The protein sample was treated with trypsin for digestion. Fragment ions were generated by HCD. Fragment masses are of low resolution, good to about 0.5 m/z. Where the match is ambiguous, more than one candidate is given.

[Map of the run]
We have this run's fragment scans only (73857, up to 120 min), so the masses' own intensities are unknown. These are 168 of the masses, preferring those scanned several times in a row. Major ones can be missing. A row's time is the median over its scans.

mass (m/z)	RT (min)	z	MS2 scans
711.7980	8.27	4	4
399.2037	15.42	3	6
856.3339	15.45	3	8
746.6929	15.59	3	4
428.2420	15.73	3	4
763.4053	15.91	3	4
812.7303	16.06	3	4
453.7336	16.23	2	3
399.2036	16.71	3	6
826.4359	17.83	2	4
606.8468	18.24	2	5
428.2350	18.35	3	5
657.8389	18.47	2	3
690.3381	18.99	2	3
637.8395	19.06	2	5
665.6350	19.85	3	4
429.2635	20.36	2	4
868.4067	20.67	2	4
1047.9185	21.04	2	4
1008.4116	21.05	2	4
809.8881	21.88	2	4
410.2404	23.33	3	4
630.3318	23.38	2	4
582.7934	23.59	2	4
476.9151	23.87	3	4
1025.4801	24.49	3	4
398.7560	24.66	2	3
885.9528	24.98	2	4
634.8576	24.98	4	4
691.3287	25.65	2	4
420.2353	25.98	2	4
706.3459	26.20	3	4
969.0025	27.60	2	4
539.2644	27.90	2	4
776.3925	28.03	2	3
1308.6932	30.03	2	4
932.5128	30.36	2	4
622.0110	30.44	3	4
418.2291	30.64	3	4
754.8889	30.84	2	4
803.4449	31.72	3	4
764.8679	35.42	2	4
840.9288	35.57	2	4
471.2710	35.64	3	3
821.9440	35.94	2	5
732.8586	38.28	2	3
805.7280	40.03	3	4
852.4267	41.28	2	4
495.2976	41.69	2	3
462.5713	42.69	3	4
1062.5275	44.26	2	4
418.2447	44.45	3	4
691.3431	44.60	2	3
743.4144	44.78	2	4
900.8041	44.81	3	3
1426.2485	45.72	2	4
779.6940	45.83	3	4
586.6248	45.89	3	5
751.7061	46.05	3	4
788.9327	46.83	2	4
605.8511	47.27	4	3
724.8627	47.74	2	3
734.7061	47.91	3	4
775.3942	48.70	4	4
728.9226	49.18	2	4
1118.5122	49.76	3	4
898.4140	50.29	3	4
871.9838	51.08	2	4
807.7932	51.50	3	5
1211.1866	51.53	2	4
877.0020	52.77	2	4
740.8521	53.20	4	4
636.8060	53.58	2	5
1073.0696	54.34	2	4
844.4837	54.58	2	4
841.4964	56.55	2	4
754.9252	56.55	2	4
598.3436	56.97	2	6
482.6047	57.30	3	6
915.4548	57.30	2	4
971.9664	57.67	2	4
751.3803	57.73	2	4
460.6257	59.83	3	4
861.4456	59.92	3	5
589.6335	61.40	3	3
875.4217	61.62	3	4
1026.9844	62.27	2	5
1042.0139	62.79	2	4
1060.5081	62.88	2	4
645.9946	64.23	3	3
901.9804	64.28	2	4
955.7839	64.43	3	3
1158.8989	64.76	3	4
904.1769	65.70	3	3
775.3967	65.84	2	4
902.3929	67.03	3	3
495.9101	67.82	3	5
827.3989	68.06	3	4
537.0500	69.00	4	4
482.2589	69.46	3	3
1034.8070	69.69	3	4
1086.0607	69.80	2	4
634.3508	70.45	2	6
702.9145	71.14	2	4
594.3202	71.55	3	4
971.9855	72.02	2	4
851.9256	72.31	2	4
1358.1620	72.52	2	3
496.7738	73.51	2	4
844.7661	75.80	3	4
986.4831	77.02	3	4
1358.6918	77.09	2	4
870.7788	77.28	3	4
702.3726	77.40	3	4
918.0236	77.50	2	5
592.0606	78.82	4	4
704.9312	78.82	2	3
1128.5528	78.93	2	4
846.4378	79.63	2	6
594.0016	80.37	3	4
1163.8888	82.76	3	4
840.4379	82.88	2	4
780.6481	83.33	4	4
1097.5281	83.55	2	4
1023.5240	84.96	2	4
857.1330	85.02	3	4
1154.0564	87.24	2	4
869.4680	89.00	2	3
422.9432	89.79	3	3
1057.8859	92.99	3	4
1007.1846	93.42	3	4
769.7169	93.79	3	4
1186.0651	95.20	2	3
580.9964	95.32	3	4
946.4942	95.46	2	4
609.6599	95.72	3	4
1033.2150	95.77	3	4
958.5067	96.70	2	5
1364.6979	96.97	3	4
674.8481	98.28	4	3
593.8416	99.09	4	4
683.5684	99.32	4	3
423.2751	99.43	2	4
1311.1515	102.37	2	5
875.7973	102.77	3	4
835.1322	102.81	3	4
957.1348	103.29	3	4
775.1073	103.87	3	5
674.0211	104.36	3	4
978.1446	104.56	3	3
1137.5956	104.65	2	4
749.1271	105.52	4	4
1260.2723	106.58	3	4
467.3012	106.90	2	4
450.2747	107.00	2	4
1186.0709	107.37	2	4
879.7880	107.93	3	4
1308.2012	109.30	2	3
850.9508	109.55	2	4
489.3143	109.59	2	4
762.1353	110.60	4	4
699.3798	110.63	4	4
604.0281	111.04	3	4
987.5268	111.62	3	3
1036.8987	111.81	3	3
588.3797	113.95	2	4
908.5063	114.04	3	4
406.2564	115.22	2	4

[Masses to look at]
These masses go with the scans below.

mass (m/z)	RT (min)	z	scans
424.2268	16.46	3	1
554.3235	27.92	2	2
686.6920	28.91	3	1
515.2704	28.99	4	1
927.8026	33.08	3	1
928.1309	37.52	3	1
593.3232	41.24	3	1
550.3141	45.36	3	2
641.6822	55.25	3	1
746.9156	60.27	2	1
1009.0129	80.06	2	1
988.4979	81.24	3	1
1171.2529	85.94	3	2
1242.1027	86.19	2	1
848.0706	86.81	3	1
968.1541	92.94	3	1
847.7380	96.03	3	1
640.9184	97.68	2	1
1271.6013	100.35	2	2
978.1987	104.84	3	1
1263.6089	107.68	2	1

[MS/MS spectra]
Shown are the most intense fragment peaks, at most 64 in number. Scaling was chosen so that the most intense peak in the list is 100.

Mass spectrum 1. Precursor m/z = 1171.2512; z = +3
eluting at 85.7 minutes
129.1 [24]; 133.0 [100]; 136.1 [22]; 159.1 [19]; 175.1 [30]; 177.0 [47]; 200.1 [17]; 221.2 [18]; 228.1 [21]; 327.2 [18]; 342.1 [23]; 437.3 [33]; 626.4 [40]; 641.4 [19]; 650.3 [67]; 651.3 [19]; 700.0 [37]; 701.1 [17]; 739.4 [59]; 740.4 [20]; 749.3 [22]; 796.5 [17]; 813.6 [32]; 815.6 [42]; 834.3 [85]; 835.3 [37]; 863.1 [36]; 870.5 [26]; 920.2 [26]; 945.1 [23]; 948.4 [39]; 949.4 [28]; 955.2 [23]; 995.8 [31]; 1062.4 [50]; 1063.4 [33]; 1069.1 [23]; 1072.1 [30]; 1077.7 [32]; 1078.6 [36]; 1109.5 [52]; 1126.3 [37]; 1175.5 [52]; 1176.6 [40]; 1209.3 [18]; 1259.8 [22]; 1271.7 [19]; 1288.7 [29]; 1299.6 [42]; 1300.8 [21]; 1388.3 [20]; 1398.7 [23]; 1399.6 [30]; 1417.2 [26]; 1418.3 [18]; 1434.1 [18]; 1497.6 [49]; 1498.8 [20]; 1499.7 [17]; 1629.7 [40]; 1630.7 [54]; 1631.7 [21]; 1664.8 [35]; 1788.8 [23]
Matched peaks: 175.1 is y1 +R, 437.3 is y3 +YV, 834.3 is y7, 948.4 is y8 +N, 1062.4 is y9 +N, 1175.5 is y10 +I, 1288.7 is y11 +I, 1629.7 is y14 +PDE, 815.6 is y14 2+, 626.4 is b6, 739.4 is b7 +I, 870.5 is b8 +M, 1299.6 is b12, 650.3 is b12 2+, 1398.7 is b13 +V, 700.0 is b13 2+, 1497.6 is b14 +V, 749.3 is b14 2+, 813.6 is b15 2+ +Q, 863.1 is b16 2+ +V, 1388.3 is b26 2+, 1399.6 is y12-H2O, 641.4 is b12-H2O 2+, 136.1 is immonium Y, 740.4 is b7 13C, 835.3 is y7 13C, 949.4 is y8 13C, 1063.4 is y9 13C, 1176.6 is y10 13C, 1300.8 is b12 13C, 1498.8 is b14 13C
Best candidate: IGDRIAIMQN[+0.9840]GEVVQVGTPDEIINNPANDYVR
P(correct): 75%
Runners-up: IGDRIAIMQ[+0.9840]NGEVVQVGTPDEILNNPANDYVR (confidence 15%); IGDRIAIMQ[+0.9840]NGEVVQVGTPDEIINNPANDYVR (confidence 5%)

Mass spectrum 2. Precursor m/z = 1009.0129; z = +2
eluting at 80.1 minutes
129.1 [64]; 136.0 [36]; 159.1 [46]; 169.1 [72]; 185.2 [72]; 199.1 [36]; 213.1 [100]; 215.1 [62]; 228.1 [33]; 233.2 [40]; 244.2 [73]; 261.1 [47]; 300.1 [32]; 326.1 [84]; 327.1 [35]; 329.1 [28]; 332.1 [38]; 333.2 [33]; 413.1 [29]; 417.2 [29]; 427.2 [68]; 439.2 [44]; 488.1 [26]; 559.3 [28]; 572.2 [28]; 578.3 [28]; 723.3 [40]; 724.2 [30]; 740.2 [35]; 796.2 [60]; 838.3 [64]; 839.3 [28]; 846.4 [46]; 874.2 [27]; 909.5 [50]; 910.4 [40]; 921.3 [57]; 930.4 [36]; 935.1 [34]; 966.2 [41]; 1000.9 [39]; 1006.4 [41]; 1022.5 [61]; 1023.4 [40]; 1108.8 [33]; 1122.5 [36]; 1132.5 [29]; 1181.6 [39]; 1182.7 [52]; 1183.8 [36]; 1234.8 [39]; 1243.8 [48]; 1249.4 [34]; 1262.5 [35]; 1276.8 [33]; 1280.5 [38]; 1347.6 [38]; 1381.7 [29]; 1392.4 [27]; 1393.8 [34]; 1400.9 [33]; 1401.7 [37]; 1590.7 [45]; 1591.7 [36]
Matched peaks: 244.2 is y2 +PK, 488.1 is y4 +MI, 909.5 is y7 +YEE, 1006.4 is y8 +P, 1590.7 is y14, 846.4 is y15 2+ +T, 213.1 is b2 +LV, 326.1 is b3 +I, 427.2 is b4 +T, 129.1 is y1-H2O, 559.3 is y9-H2O 2+, 185.2 is a2, 136.0 is immonium Y, 1591.7 is y14 13C
Best candidate: LVITPVDGSEPYEEMIPK
P(correct): 90%

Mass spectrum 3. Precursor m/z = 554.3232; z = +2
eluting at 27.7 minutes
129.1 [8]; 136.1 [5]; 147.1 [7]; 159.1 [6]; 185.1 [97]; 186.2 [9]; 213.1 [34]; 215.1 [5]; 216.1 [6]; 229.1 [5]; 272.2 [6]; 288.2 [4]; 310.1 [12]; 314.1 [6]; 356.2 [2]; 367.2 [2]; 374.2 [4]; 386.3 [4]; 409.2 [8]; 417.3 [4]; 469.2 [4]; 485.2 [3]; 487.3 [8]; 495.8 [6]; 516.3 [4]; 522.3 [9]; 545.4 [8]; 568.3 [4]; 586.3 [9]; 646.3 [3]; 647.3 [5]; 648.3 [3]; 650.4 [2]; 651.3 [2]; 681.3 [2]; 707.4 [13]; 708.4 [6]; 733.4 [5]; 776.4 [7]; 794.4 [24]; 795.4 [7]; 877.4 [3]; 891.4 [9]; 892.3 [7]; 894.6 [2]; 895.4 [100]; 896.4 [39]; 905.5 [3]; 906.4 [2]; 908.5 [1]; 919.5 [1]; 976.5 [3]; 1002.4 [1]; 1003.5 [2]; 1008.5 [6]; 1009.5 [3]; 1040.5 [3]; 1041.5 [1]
Matched peaks: 147.1 is y1 +K, 681.3 is y6, 794.4 is y7 +L, 895.4 is y8 +T, 1008.5 is y9 +L, 213.1 is b2 +VL, 314.1 is b3 +T, 129.1 is y1-H2O, 776.4 is y7-H2O, 877.4 is y8-H2O, 409.2 is b4-H2O, 185.1 is a2, 545.4 is precursor-H2O 2+, 795.4 is y7 13C, 896.4 is y8 13C, 1009.5 is y9 13C
Best candidate: VLTLANFTTK
P(correct): 99%

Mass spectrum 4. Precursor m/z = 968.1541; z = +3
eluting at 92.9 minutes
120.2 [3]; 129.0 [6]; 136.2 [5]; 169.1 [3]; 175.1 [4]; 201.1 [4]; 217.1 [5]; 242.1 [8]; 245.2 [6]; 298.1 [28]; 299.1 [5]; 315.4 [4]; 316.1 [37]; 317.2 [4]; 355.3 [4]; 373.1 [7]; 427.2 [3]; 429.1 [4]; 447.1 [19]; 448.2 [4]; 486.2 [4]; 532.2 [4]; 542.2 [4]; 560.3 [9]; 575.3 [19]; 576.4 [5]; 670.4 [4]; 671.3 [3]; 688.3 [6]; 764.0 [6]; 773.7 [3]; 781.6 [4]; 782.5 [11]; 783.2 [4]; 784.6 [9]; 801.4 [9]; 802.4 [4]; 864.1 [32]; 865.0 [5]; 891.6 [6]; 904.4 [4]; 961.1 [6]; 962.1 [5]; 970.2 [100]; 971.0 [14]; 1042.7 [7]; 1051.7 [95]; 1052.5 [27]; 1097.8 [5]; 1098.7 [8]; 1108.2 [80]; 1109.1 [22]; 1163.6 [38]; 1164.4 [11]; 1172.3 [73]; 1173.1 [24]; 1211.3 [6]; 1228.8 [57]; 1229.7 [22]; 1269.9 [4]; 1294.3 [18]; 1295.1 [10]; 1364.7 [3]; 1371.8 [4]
Matched peaks: 575.3 is y5, 904.4 is y8 +TID, 764.0 is y13 2+, 864.1 is y15 2+ +AE, 970.2 is y17 2+ +PD, 1051.7 is y18 2+ +Y, 1108.2 is y19 2+ +L, 1172.3 is y20 2+ +Q, 1228.8 is y21 2+ +L, 1294.3 is y22 2+ +M, 316.1 is b3 +DSL, 447.1 is b4 +M, 560.3 is b5 +L, 688.3 is b6 +Q, 801.4 is b7 +L, 1364.7 is b24 2+, 961.1 is y17-H2O 2+, 298.1 is b3-H2O, 429.1 is b4-H2O, 542.2 is b5-H2O, 136.2 is immonium Y, 448.2 is b4 13C, 576.4 is y5 13C, 802.4 is b7 13C
Best candidate: DSLMLQLYPDAELRESHTIDVLMGR
P(correct): 90%

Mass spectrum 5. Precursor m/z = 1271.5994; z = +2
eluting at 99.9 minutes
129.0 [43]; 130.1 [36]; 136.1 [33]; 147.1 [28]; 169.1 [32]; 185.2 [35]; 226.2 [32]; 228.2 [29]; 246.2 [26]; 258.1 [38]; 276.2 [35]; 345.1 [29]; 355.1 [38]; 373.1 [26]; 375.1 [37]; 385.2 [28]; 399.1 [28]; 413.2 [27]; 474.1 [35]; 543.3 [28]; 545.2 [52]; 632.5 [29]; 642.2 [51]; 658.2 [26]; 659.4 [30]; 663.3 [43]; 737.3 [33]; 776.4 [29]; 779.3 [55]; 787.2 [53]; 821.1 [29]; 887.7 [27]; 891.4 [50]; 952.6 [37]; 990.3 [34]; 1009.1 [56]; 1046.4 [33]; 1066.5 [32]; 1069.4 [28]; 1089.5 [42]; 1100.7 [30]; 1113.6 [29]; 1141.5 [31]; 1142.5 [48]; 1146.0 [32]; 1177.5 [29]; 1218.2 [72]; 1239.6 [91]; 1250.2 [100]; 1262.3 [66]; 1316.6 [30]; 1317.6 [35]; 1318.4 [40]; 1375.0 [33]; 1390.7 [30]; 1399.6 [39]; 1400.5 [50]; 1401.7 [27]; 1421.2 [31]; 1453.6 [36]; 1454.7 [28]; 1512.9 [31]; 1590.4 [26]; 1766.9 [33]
Matched peaks: 147.1 is y1 +K, 276.2 is y2 +E, 375.1 is y3 +V, 545.2 is y5 +GL, 632.5 is y6 +S, 779.3 is y7 +F, 1453.6 is y13, 1766.9 is y16 +DVV, 1009.1 is y18 2+ +HL, 1141.5 is y20 2+ +TY, 663.3 is b5, 776.4 is b6 +L, 891.4 is b7 +D, 990.3 is b8 +V, 1089.5 is b9 +V, 129.0 is y1-H2O, 345.1 is b3-H2O, 1262.3 is precursor-H2O 2+, 136.1 is immonium Y, 1454.7 is y13 13C
Best candidate: [+43.0058]-AM[+15.9949]TYHLDVVSAEQQMFSGLVEK
P(correct): 65%
Runners-up: something unlisted (confidence 35%)

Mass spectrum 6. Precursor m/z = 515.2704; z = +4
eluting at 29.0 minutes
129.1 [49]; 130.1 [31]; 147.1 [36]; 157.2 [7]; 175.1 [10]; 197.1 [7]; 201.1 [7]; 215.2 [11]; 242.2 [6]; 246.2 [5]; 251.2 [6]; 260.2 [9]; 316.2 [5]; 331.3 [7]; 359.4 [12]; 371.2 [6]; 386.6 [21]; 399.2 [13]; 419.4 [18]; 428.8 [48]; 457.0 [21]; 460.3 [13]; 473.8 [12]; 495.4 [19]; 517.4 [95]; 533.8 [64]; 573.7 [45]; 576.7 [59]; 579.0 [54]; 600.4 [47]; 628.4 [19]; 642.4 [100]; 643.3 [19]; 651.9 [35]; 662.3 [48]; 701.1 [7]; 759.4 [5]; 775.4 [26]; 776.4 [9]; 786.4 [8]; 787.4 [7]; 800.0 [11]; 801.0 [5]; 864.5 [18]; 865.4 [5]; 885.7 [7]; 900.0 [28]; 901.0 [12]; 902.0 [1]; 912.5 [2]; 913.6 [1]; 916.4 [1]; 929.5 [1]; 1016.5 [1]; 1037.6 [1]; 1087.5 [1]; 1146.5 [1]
Matched peaks: 147.1 is y1 +K, 260.2 is y2 +L, 331.3 is y3 +A, 460.3 is y4 +E, 662.3 is y6 +SD, 775.4 is y7 +I, 912.5 is y8 +H, 457.0 is y8 2+, 399.2 is b3 +RLE, 517.4 is b8 2+, 1146.5 is b9 +I, 573.7 is b9 2+, 642.4 is b10 2+ +H, 428.8 is b10 3+, 495.4 is b12 3+ +IS, 800.0 is b13 2+ +D, 533.8 is b13 3+, 864.5 is b14 2+ +E, 576.7 is b14 3+, 900.0 is b15 2+ +A, 600.4 is b15 3+, 129.1 is a1 or y1-H2O, 776.4 is y7 13C, 913.6 is y8 13C
Best candidate: RLEERGYEIHISDEALK
P(correct): 99%

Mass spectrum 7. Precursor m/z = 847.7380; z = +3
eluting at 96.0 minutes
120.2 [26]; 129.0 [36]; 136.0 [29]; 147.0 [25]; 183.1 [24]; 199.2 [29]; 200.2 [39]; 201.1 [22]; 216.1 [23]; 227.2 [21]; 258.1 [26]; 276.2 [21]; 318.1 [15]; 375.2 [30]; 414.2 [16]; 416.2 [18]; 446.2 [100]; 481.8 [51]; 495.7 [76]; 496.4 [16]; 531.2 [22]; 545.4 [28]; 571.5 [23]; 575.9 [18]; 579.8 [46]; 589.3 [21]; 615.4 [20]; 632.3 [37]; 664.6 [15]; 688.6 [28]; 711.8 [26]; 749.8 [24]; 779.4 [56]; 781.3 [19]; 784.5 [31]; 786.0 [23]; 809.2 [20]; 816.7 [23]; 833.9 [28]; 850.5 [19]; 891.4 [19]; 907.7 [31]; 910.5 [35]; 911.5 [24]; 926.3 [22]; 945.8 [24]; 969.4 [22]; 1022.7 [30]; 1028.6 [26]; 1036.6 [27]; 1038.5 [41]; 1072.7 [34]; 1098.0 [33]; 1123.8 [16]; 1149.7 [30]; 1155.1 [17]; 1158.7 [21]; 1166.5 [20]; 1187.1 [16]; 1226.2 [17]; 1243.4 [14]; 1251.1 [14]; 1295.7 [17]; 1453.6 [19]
Matched peaks: 147.0 is y1 +K, 276.2 is y2 +E, 375.2 is y3 +V, 545.4 is y5 +GL, 632.3 is y6 +S, 779.4 is y7 +F, 910.5 is y8 +M, 1038.5 is y9 +Q, 1166.5 is y10 +Q, 1295.7 is y11 +E, 1453.6 is y13 +SA, 495.7 is b8 2+, 688.6 is b12 2+, 816.7 is b14 2+ +QQ, 129.0 is y1-H2O, 258.1 is y2-H2O, 120.2 is immonium F, 136.0 is immonium Y, 911.5 is y8 13C
Best candidate: [+42.0106]-AM[+15.9949]TYHLDVVSAEQQMFSGLVEK
P(correct): 98%

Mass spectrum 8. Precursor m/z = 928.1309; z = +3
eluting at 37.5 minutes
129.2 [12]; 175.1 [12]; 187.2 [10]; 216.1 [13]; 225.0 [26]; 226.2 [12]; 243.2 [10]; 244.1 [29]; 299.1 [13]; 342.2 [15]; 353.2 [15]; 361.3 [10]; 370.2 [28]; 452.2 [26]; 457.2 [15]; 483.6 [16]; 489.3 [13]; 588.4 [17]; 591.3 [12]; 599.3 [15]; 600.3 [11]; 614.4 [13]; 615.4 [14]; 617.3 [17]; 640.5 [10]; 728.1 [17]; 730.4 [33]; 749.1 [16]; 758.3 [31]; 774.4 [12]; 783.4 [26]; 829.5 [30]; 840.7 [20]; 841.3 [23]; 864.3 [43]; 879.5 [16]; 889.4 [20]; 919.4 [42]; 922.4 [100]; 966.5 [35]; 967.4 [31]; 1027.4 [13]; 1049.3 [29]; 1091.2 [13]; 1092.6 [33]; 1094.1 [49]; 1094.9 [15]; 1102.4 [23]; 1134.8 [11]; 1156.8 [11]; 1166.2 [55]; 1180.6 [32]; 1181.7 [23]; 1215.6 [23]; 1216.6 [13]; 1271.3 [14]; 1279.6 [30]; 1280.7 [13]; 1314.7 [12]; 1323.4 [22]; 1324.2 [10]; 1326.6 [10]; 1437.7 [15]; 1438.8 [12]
Matched peaks: 489.3 is y4, 617.3 is y5 +Q, 730.4 is y6 +L, 829.5 is y7 +V, 966.5 is y8 +H, 1180.6 is y10 +TI, 640.5 is y11 2+ +V, 1437.7 is y13 +SA, 783.4 is y14 2+ +Q, 1049.3 is y19 2+, 1092.6 is y20 2+ +S, 1166.2 is y21 2+ +F, 1215.6 is y22 2+ +V, 1323.4 is y24 2+ +SQ, 225.0 is b2 +HS, 353.2 is b3 +Q, 452.2 is b4 +V, 1102.4 is b10, 1027.4 is b19 2+, 879.5 is b24 3+, 774.4 is y14-H2O 2+, 889.4 is y16-H2O 2+, 599.3 is b5 or y5-H2O, 841.3 is b8-NH3 or y15 2+, 1279.6 is y11 or y23 2+, 922.4 is precursor-H2O 3+, 1181.7 is y10 13C, 1438.8 is y13 13C
Best candidate: HSQVFSTAEDN[+0.9840]QSAVTIHVLQGERK
P(correct): 55%
Runners-up: HSQVFSTAEDNQ[+0.9840]SAVTIHVLQGERK (confidence 15%); something unlisted (confidence 30%)
These differ only in where the modification sits.

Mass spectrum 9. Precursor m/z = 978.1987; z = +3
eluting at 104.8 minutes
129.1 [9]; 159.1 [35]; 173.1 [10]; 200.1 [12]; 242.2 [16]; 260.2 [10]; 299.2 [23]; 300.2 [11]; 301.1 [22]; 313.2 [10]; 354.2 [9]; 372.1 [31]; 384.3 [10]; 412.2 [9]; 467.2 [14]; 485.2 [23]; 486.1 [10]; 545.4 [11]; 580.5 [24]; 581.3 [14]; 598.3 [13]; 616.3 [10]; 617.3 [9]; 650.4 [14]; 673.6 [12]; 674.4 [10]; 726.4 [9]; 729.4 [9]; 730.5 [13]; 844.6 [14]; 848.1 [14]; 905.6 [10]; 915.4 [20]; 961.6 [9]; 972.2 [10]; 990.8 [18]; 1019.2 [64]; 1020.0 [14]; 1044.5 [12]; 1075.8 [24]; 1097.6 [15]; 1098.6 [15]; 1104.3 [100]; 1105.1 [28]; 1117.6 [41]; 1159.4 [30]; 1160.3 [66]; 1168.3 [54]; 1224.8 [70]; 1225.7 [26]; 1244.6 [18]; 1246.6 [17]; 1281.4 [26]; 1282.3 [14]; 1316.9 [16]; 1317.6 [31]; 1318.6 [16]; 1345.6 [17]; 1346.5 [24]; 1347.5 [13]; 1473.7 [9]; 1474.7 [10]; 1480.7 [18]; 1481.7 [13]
Matched peaks: 650.4 is y6, 1117.6 is y10, 1246.6 is y11 +E, 1317.6 is y12 +A, 1480.7 is y13 +Y, 848.1 is y15 2+ +TL, 905.6 is y16 2+ +D, 990.8 is y18 2+ +GL, 1019.2 is y19 2+ +G, 1075.8 is y20 2+ +L, 1104.3 is y21 2+ +G, 1168.3 is y22 2+ +Q, 1224.8 is y23 2+ +L, 1281.4 is y24 2+ +L, 1316.9 is y25 2+ +A, 173.1 is b2 +TA, 301.1 is b3 +Q, 372.1 is b4 +A, 485.2 is b5 +L, 598.3 is b6 +L, 726.4 is b7 +Q, 354.2 is b4-H2O, 467.2 is b5-H2O, 972.2 is precursor-H2O 3+, 486.1 is b5 13C, 1318.6 is y12 13C, 1481.7 is y13 13C
Best candidate: TAQALLQGLGGLDTLYAEPEKIAGLSFR
P(correct): 99%

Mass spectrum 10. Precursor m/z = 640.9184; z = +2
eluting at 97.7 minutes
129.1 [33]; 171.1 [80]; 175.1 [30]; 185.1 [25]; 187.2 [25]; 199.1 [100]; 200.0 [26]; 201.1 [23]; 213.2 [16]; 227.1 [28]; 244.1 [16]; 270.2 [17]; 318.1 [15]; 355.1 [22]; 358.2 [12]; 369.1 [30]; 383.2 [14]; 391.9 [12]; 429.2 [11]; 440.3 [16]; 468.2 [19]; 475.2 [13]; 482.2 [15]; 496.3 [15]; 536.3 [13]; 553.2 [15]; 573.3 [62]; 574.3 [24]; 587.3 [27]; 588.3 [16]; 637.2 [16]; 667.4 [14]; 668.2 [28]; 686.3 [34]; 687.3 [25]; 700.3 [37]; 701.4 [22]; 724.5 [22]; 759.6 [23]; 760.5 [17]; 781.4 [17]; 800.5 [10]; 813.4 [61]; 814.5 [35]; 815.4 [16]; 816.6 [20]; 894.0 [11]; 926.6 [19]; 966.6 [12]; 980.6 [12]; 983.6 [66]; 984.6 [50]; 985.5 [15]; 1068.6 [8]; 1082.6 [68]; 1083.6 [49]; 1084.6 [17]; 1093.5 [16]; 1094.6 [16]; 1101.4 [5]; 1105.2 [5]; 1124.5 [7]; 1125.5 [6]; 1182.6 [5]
Matched peaks: 175.1 is y1 +R, 700.3 is y6, 813.4 is y7 +I, 1068.6 is y9 +RV, 213.2 is b2 +LV, 369.1 is b3 +R, 468.2 is b4 +V, 244.1 is y2-H2O, 185.1 is a2, 440.3 is a4, 814.5 is y7 13C
Best candidate: LVRVIGKRPSR
P(correct): 45%
Runners-up: something unlisted (confidence 55%)

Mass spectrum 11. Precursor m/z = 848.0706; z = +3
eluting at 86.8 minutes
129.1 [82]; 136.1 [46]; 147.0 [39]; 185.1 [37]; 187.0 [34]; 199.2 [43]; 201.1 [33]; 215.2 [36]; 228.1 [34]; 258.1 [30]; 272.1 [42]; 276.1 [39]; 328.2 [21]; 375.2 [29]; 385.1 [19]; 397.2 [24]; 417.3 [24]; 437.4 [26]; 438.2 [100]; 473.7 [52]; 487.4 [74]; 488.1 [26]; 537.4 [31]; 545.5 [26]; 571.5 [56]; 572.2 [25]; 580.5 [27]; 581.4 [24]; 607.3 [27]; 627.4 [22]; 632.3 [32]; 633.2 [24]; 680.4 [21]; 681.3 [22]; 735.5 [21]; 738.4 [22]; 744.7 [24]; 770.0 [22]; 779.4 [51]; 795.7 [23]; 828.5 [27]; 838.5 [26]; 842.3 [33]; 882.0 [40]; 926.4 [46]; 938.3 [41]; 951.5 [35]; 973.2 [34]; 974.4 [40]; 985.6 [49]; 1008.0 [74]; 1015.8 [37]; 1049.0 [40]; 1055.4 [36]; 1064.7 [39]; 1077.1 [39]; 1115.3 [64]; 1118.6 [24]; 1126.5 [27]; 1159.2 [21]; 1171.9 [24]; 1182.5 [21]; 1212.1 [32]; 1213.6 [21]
Matched peaks: 147.0 is y1 +K, 276.1 is y2 +E, 375.2 is y3 +V, 545.5 is y5 +GL, 632.3 is y6 +S, 779.4 is y7 +F, 926.4 is y8 +M[+15.9949], 1182.5 is y10 +QQ, 735.5 is y13 2+ +SAE, 438.2 is b7 2+, 974.4 is b8 +V, 537.4 is b9 2+ +V, 681.3 is b12 2+ +SAE, 744.7 is b13 2+ +Q, 129.1 is y1-H2O, 258.1 is y2-H2O, 1213.6 is b11-H2O, 607.3 is b11-H2O 2+, 488.1 is b8 2+ or y4, 842.3 is precursor-H2O 3+, 136.1 is immonium Y
Best candidate: [+43.0058]-AMTYHLDVVSAEQQM[+15.9949]FSGLVEK
P(correct): 40%
Runners-up: something unlisted (confidence 60%)

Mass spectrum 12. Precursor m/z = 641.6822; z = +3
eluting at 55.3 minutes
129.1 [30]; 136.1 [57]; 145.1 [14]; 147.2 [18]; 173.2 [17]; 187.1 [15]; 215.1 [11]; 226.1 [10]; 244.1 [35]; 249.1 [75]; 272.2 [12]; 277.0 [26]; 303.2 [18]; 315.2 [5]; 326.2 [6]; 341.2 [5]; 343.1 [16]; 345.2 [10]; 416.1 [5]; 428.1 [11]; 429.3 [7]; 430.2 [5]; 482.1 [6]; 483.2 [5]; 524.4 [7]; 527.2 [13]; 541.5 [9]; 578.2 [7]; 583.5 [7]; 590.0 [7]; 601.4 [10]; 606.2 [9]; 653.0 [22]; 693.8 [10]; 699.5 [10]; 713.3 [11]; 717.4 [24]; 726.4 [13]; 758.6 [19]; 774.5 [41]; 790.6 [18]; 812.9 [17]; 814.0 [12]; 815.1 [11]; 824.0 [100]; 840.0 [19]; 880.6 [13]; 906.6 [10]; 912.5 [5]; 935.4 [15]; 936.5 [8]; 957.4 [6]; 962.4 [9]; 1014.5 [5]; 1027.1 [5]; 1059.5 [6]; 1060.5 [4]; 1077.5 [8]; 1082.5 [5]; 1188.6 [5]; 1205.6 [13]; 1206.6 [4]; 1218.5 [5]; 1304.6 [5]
Matched peaks: 147.2 is y1 +K, 303.2 is y3 +GV, 962.4 is y8, 482.1 is y8 2+, 1077.5 is y9 +D, 1205.6 is y10 +Q, 1304.6 is y11 +V, 653.0 is y11 2+, 717.4 is y12 2+ +E, 774.5 is y13 2+ +N, 824.0 is y14 2+ +V, 277.0 is b2 +YI, 129.1 is y1-H2O, 527.2 is y5-NH3, 1059.5 is y9-H2O, 1188.6 is y10-NH3, 601.4 is b5-H2O, 249.1 is a2, 136.1 is immonium Y, 1206.6 is y10 13C
Best candidate: YIVNEVQDVYRLQGVK
P(correct): 99%

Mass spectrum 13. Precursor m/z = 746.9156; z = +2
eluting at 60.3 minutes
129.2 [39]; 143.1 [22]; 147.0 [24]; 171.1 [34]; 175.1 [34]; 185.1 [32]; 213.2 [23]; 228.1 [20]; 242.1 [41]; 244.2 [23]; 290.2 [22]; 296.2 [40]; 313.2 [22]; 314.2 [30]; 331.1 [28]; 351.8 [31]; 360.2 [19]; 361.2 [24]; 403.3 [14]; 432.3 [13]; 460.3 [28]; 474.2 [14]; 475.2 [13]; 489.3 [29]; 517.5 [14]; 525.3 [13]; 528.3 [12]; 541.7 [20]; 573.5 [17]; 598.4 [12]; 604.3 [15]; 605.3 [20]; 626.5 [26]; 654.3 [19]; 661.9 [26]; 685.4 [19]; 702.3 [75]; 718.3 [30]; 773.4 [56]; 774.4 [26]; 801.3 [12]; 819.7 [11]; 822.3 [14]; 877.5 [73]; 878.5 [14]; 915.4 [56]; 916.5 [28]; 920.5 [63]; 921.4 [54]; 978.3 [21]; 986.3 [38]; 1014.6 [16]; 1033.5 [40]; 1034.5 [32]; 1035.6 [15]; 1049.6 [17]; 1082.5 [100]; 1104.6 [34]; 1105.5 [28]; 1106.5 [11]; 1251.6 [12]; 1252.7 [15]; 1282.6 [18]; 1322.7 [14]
Matched peaks: 147.0 is y1 +K, 360.2 is y3 +RG, 475.2 is y4 +D, 773.4 is y7 +GLQ, 920.5 is y8 +F, 1033.5 is y9 +L, 517.5 is y9 2+, 1104.6 is y10 +A, 1251.6 is y11 +F, 626.5 is y11 2+, 1322.7 is y12 +A, 661.9 is y12 2+, 171.1 is b2 +AV, 242.1 is b3 +A, 460.3 is b5 +FA, 129.2 is y1-H2O, 143.1 is a2, 361.2 is a4, 432.3 is a5, 702.3 is b7-H2O or y13-H2O 2+, 774.4 is y7 13C, 1034.5 is y9 13C, 1105.5 is y10 13C
Best candidate: AVAFALFGLQDRGK
P(correct): 99%

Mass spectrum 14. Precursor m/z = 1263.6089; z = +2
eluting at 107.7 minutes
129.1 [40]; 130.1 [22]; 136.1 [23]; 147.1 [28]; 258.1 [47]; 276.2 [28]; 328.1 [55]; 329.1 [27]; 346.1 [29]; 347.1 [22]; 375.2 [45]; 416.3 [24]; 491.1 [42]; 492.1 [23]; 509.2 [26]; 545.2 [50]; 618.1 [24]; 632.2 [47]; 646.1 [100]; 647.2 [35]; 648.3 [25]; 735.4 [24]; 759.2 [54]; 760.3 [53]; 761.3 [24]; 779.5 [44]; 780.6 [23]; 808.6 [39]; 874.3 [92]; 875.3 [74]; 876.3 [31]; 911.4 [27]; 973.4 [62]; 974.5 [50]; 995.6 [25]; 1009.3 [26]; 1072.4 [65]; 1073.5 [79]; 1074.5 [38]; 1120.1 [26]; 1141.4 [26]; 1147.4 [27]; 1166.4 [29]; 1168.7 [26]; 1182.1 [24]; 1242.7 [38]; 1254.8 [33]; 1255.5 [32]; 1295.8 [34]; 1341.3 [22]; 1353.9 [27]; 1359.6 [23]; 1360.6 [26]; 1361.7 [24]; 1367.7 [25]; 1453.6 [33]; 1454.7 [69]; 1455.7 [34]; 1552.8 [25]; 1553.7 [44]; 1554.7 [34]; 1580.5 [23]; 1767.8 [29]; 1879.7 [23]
Compared with scan 7, the neutral mass is about 14.99 Da lighter. Shared peaks include that scan's y2, y3, y5, y6, y7, y10, y11 and y13.
Matched peaks: 147.1 is y1 +K, 276.2 is y2 +E, 375.2 is y3 +V, 545.2 is y5 +GL, 632.2 is y6 +S, 779.5 is y7 +F, 1166.4 is y10 +QQM, 1295.8 is y11 +E, 1453.6 is y13 +SA, 1552.8 is y14 +V, 1879.7 is y17 +LDV, 1009.3 is y18 2+ +H, 1141.4 is y20 2+ +TY, 1073.5 is b9, 1360.6 is b12 +SAE, 129.1 is y1-H2O, 1254.8 is precursor-H2O 2+, 1255.5 is precursor-NH3 2+, 136.1 is immonium Y, 780.6 is y7 13C, 1074.5 is b9 13C, 1361.7 is b12 13C
Best candidate: [+43.0058]-AMTYHLDVVSAEQQMFSGLVEK
P(correct): 75%
Runners-up: something unlisted (confidence 25%)

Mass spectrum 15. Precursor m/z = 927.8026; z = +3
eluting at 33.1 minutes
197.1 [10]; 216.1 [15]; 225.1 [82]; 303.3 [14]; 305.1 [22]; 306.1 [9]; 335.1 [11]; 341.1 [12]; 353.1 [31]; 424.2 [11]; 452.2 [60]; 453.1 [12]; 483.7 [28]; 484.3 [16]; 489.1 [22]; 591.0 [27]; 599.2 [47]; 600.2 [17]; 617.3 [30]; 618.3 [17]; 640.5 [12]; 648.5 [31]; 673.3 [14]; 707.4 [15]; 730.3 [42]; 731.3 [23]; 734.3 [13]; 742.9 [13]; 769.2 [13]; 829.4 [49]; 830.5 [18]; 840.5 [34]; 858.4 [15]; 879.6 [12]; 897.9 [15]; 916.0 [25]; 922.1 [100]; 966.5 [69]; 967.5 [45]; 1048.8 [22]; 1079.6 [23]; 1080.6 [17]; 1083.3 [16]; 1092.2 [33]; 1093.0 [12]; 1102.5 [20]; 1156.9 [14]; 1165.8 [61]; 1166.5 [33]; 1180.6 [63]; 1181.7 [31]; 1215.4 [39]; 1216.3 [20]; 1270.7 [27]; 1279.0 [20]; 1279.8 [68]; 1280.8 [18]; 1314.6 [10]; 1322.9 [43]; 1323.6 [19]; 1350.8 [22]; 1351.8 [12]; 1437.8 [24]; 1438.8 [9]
Matched peaks: 303.3 is y2 +RK, 489.1 is y4 +GE, 617.3 is y5 +Q, 730.3 is y6 +L, 829.4 is y7 +V, 966.5 is y8 +H, 483.7 is y8 2+, 1079.6 is y9 +I, 1180.6 is y10 +T, 591.0 is y10 2+, 1279.8 is y11 +V, 640.5 is y11 2+, 1350.8 is y12 +A, 1437.8 is y13 +S, 840.5 is y15 2+ +NQ, 897.9 is y16 2+ +D, 1048.8 is y19 2+ +TAE, 1092.2 is y20 2+ +S, 1165.8 is y21 2+ +F, 1215.4 is y22 2+ +V, 1279.0 is y23 2+ +Q, 1322.9 is y24 2+ +S, 225.1 is b2 +HS, 353.1 is b3 +Q, 452.2 is b4 +V, 599.2 is b5 +F, 858.4 is b8 +STA, 1102.5 is b10 +ED, 335.1 is b3-H2O, 769.2 is b7-H2O, 707.4 is b13-H2O 2+, 742.9 is b14-H2O 2+, 1166.5 is b22-H2O 2+, 197.1 is a2, 1083.3 is b20 2+ or y20-H2O 2+, 922.1 is precursor-H2O 3+, 453.1 is b4 13C, 731.3 is y6 13C, 830.5 is y7 13C, 967.5 is y8 13C, 1080.6 is y9 13C, 1181.7 is y10 13C, 1280.8 is y11 13C, 1351.8 is y12 13C, 1438.8 is y13 13C
Best candidate: HSQVFSTAEDNQSAVTIHVLQGERK
P(correct): 99%

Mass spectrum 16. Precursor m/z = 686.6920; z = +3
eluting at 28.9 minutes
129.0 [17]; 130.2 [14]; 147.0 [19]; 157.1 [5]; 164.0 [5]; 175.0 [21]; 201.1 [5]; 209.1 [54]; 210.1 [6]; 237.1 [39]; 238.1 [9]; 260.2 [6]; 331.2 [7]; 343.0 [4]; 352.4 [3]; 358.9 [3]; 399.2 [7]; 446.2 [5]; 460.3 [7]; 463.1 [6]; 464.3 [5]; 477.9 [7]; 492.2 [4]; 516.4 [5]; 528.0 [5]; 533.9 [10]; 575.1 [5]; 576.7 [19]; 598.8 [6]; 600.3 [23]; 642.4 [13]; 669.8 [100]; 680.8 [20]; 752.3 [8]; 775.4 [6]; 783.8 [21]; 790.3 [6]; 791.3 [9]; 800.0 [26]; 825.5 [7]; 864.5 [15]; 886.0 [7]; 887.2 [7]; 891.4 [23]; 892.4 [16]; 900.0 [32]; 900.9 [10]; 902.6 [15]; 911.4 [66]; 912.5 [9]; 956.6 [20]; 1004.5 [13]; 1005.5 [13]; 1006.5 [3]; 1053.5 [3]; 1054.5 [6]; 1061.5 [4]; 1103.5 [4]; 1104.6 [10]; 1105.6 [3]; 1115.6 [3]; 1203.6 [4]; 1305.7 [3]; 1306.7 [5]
The same neutral mass as scan 6, in a different charge state and at about the same time. Shared peaks include that scan's b14 2+, b14 3+, b15 2+, y1, y2, y3, y4 and y7.
Matched peaks: 147.0 is y1 +K, 260.2 is y2 +L, 331.2 is y3 +A, 460.3 is y4 +E, 575.1 is y5 +D, 775.4 is y7 +IS, 399.2 is b3 +RLE, 642.4 is b10 2+, 800.0 is b13 2+ +ISD, 533.9 is b13 3+, 864.5 is b14 2+ +E, 576.7 is b14 3+, 900.0 is b15 2+ +A, 956.6 is b16 2+ +L, 886.0 is y15-H2O 2+, 129.0 is a1 or y1-H2O, 791.3 is b13-H2O 2+ or b13-NH3 2+, 891.4 is b15-H2O 2+ or b15-NH3 2+, 680.8 is precursor-H2O 3+
Best candidate: RLEERGYEIHISDEALK
P(correct): 99%

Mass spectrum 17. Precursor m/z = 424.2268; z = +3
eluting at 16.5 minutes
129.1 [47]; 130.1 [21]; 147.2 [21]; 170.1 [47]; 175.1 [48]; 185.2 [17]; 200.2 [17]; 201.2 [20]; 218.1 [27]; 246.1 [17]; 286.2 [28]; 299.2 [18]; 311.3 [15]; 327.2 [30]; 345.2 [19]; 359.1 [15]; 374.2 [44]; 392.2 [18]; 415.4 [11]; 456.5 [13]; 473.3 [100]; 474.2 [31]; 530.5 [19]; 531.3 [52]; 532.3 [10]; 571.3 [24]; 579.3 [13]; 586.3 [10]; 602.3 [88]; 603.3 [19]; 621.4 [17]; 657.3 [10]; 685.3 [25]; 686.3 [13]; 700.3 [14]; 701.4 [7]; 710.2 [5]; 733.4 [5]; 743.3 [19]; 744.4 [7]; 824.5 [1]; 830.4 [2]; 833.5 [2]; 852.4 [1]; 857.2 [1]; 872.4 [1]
Matched peaks: 175.1 is y1 +R, 359.1 is y3 +AL, 571.3 is y5 +DP, 743.3 is y7 +GD, 872.4 is y8 +E, 579.3 is y11 2+ +ATI, 185.2 is b2 +LA, 286.2 is b3 +T, 700.3 is b7, 456.5 is y4 or b9 2+, 701.4 is b7 13C, 744.4 is y7 13C
Best candidate: LATIEGDDPALR
P(correct): 99%

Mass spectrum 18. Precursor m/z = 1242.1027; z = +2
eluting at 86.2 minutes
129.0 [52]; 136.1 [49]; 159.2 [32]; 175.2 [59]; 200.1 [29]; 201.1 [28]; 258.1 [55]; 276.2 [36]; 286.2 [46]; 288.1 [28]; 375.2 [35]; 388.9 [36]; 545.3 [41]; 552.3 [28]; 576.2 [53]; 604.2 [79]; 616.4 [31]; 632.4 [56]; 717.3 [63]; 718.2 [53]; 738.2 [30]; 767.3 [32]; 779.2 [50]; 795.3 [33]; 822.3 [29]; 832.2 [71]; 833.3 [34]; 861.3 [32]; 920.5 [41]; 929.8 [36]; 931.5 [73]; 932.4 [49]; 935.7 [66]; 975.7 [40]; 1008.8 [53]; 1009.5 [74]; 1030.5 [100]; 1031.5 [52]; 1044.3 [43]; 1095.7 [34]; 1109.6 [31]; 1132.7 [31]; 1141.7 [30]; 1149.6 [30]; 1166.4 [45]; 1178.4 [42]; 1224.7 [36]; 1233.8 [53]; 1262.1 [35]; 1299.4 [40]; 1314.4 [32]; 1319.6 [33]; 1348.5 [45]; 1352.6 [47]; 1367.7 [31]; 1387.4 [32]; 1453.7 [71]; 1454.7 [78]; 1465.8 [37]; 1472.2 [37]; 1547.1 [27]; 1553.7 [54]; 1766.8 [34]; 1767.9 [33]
Compared with scan 7, the neutral mass is about 58.00 Da lighter. Shared peaks include that scan's y3, y5, y6 and y13.
Matched peaks: 375.2 is y3 +VEK, 545.3 is y5 +GL, 632.4 is y6 +S, 1453.7 is y13, 1766.8 is y16 +DVV, 1009.5 is y18 2+ +HL, 604.2 is b5, 717.3 is b6 +L, 931.5 is b8 +DV, 1030.5 is b9 +V, 129.0 is y1-H2O, 1149.6 is y10-NH3, 286.2 is b3-H2O, 175.2 is a2, 576.2 is a5, 276.2 is y2 or a3, 136.1 is immonium Y, 932.4 is b8 13C, 1031.5 is b9 13C, 1454.7 is y13 13C, 1767.9 is y16 13C
Best candidate: AMTYHLDVVSAEQQMFSGLVEK
P(correct): 99%

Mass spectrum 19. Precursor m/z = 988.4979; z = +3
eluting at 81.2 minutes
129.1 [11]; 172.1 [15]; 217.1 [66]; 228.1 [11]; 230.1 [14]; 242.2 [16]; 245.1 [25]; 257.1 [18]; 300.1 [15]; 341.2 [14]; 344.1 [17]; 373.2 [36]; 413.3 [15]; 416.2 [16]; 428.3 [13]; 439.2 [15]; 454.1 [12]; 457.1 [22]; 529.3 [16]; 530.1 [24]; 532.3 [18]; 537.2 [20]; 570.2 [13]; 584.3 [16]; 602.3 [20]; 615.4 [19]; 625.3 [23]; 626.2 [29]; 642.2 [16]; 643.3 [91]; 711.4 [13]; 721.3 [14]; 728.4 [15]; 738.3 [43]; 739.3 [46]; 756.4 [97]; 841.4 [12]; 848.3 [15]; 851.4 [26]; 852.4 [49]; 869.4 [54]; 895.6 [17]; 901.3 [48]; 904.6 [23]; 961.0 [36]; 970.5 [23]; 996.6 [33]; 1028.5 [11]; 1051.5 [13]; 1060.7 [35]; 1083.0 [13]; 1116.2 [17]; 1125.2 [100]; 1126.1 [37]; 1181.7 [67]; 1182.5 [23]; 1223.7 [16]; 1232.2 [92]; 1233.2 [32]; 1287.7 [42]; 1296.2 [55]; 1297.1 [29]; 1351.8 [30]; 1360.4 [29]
Matched peaks: 537.2 is y4, 848.3 is y14 2+, 904.6 is y15 2+ +L, 961.0 is y16 2+ +L, 996.6 is y17 2+ +A, 1060.7 is y18 2+ +Q, 1125.2 is y19 2+ +E, 1181.7 is y20 2+ +I, 1232.2 is y21 2+ +T, 1296.2 is y22 2+ +Q, 1360.4 is y23 2+ +Q, 245.1 is b2 +ML, 373.2 is b3 +Q, 602.3 is b5 +QT, 852.4 is b22 3+, 895.6 is y15-H2O 2+, 1051.5 is y18-H2O 2+, 1116.2 is y19-H2O 2+, 584.3 is b5-H2O, 217.1 is a2
Best candidate: MLQQTIEQALLEQGRITEKTN[+0.9840]QNFE
P(correct): 55%
Runners-up: MLQQTIEQALLEQ[+0.9840]GRITEKTNQNFE (confidence 20%); MLQQTIEQALLEQGRITEKTNQN[+0.9840]FE (confidence 5%); MLQQTIEQALLEQGRITEKTNQ[+0.9840]NFE (confidence 5%)
These differ only in where the modification sits.

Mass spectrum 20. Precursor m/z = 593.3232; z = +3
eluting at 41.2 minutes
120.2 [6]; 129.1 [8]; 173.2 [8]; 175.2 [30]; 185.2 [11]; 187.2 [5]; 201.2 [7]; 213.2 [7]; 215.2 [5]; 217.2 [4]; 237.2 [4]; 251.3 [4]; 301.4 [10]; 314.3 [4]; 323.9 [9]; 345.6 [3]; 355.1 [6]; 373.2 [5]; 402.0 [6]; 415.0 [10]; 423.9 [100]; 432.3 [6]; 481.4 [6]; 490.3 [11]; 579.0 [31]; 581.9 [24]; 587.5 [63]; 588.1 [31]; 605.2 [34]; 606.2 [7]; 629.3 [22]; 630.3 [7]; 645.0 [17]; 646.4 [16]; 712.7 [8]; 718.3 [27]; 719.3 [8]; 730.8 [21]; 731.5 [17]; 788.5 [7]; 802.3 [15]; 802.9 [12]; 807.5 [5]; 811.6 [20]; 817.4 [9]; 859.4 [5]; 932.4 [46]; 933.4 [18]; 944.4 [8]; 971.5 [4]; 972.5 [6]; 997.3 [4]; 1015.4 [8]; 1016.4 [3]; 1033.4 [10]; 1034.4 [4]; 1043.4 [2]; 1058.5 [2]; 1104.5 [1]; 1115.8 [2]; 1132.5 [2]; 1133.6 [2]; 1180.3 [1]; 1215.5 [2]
Matched peaks: 175.2 is y1 +R, 432.3 is y3 +TR, 646.4 is y5 +TL, 323.9 is y5 2+, 373.2 is y6 2+ +V, 423.9 is y7 2+ +T, 481.4 is y8 2+ +D, 645.0 is y11 2+ +DIV, 730.8 is y13 2+ +GD, 490.3 is b4, 605.2 is b5 +D, 718.3 is b6 +I, 817.4 is b7 +V, 932.4 is b8 +D, 1033.4 is b9 +T, 1132.5 is b10 +V, 802.3 is b14 2+, 629.3 is y5-NH3, 1015.4 is b9-H2O, 1215.5 is b11-H2O, 606.2 is b5 13C, 630.3 is y5-NH3 13C, 719.3 is b6 13C, 933.4 is b8 13C, 1034.4 is b9 13C, 1133.6 is b10 13C
Best candidate: [+42.0106]-FKGDDIVDTVTLTRR
P(correct): 85%
Runners-up: something unlisted (confidence 15%)

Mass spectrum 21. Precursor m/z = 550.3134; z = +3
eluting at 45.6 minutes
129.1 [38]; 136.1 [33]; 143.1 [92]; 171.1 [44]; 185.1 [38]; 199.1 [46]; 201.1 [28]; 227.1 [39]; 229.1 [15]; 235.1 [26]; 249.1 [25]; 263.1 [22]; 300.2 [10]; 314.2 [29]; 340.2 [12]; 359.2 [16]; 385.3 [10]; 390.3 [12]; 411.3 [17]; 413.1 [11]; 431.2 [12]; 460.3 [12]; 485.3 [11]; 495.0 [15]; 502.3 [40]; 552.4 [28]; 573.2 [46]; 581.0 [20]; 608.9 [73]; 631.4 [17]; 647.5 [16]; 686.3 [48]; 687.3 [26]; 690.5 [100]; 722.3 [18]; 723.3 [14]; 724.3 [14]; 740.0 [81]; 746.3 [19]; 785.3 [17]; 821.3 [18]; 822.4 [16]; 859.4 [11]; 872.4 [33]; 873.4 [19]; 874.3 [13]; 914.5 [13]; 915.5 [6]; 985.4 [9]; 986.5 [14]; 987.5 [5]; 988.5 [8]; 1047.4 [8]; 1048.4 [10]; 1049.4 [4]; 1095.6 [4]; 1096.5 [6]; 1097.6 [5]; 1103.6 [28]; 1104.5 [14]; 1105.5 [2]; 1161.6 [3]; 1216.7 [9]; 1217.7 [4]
Matched peaks: 390.3 is y3 +SRK, 631.4 is y5 +KI, 746.3 is y6 +D, 859.4 is y7 +I, 988.5 is y8 +E, 495.0 is y8 2+, 1103.6 is y9 +D, 552.4 is y9 2+, 1216.7 is y10 +I, 608.9 is y10 2+, 690.5 is y11 2+ +Y, 740.0 is y12 2+ +V, 171.1 is b2 +GI, 129.1 is y1-H2O, 485.3 is y4-H2O, 143.1 is a2, 136.1 is immonium Y, 1104.5 is y9 13C, 1217.7 is y10 13C
Best candidate: GIVYIDEIDKISRK
P(correct): 99%

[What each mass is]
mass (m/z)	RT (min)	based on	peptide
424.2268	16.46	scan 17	LATIEGDDPALR
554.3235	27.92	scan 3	VLTLANFTTK
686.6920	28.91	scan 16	RLEERGYEIHISDEALK
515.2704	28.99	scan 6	RLEERGYEIHISDEALK
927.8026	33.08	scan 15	HSQVFSTAEDNQSAVTIHVLQGERK
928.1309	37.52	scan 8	HSQVFSTAEDN[+0.9840]QSAVTIHVLQGERK (uncertain)
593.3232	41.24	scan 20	[+42.0106]-FKGDDIVDTVTLTRR
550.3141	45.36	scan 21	GIVYIDEIDKISRK
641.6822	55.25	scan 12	YIVNEVQDVYRLQGVK
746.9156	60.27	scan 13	AVAFALFGLQDRGK
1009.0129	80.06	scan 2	LVITPVDGSEPYEEMIPK
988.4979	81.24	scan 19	MLQQTIEQALLEQGRITEKTN[+0.9840]QNFE (site uncertain)
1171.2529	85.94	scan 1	IGDRIAIMQN[+0.9840]GEVVQVGTPDEIINNPANDYVR (site uncertain)
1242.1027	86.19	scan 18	AMTYHLDVVSAEQQMFSGLVEK
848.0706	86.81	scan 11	[+43.0058]-AMTYHLDVVSAEQQM[+15.9949]FSGLVEK (only a guess)
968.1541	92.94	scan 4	DSLMLQLYPDAELRESHTIDVLMGR
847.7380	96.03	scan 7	[+42.0106]-AM[+15.9949]TYHLDVVSAEQQMFSGLVEK
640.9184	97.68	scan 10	LVRVIGKRPSR (only a guess)
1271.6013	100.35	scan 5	[+43.0058]-AM[+15.9949]TYHLDVVSAEQQMFSGLVEK (uncertain)
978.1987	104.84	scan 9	TAQALLQGLGGLDTLYAEPEKIAGLSFR
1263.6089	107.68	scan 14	[+43.0058]-AMTYHLDVVSAEQQMFSGLVEK (uncertain)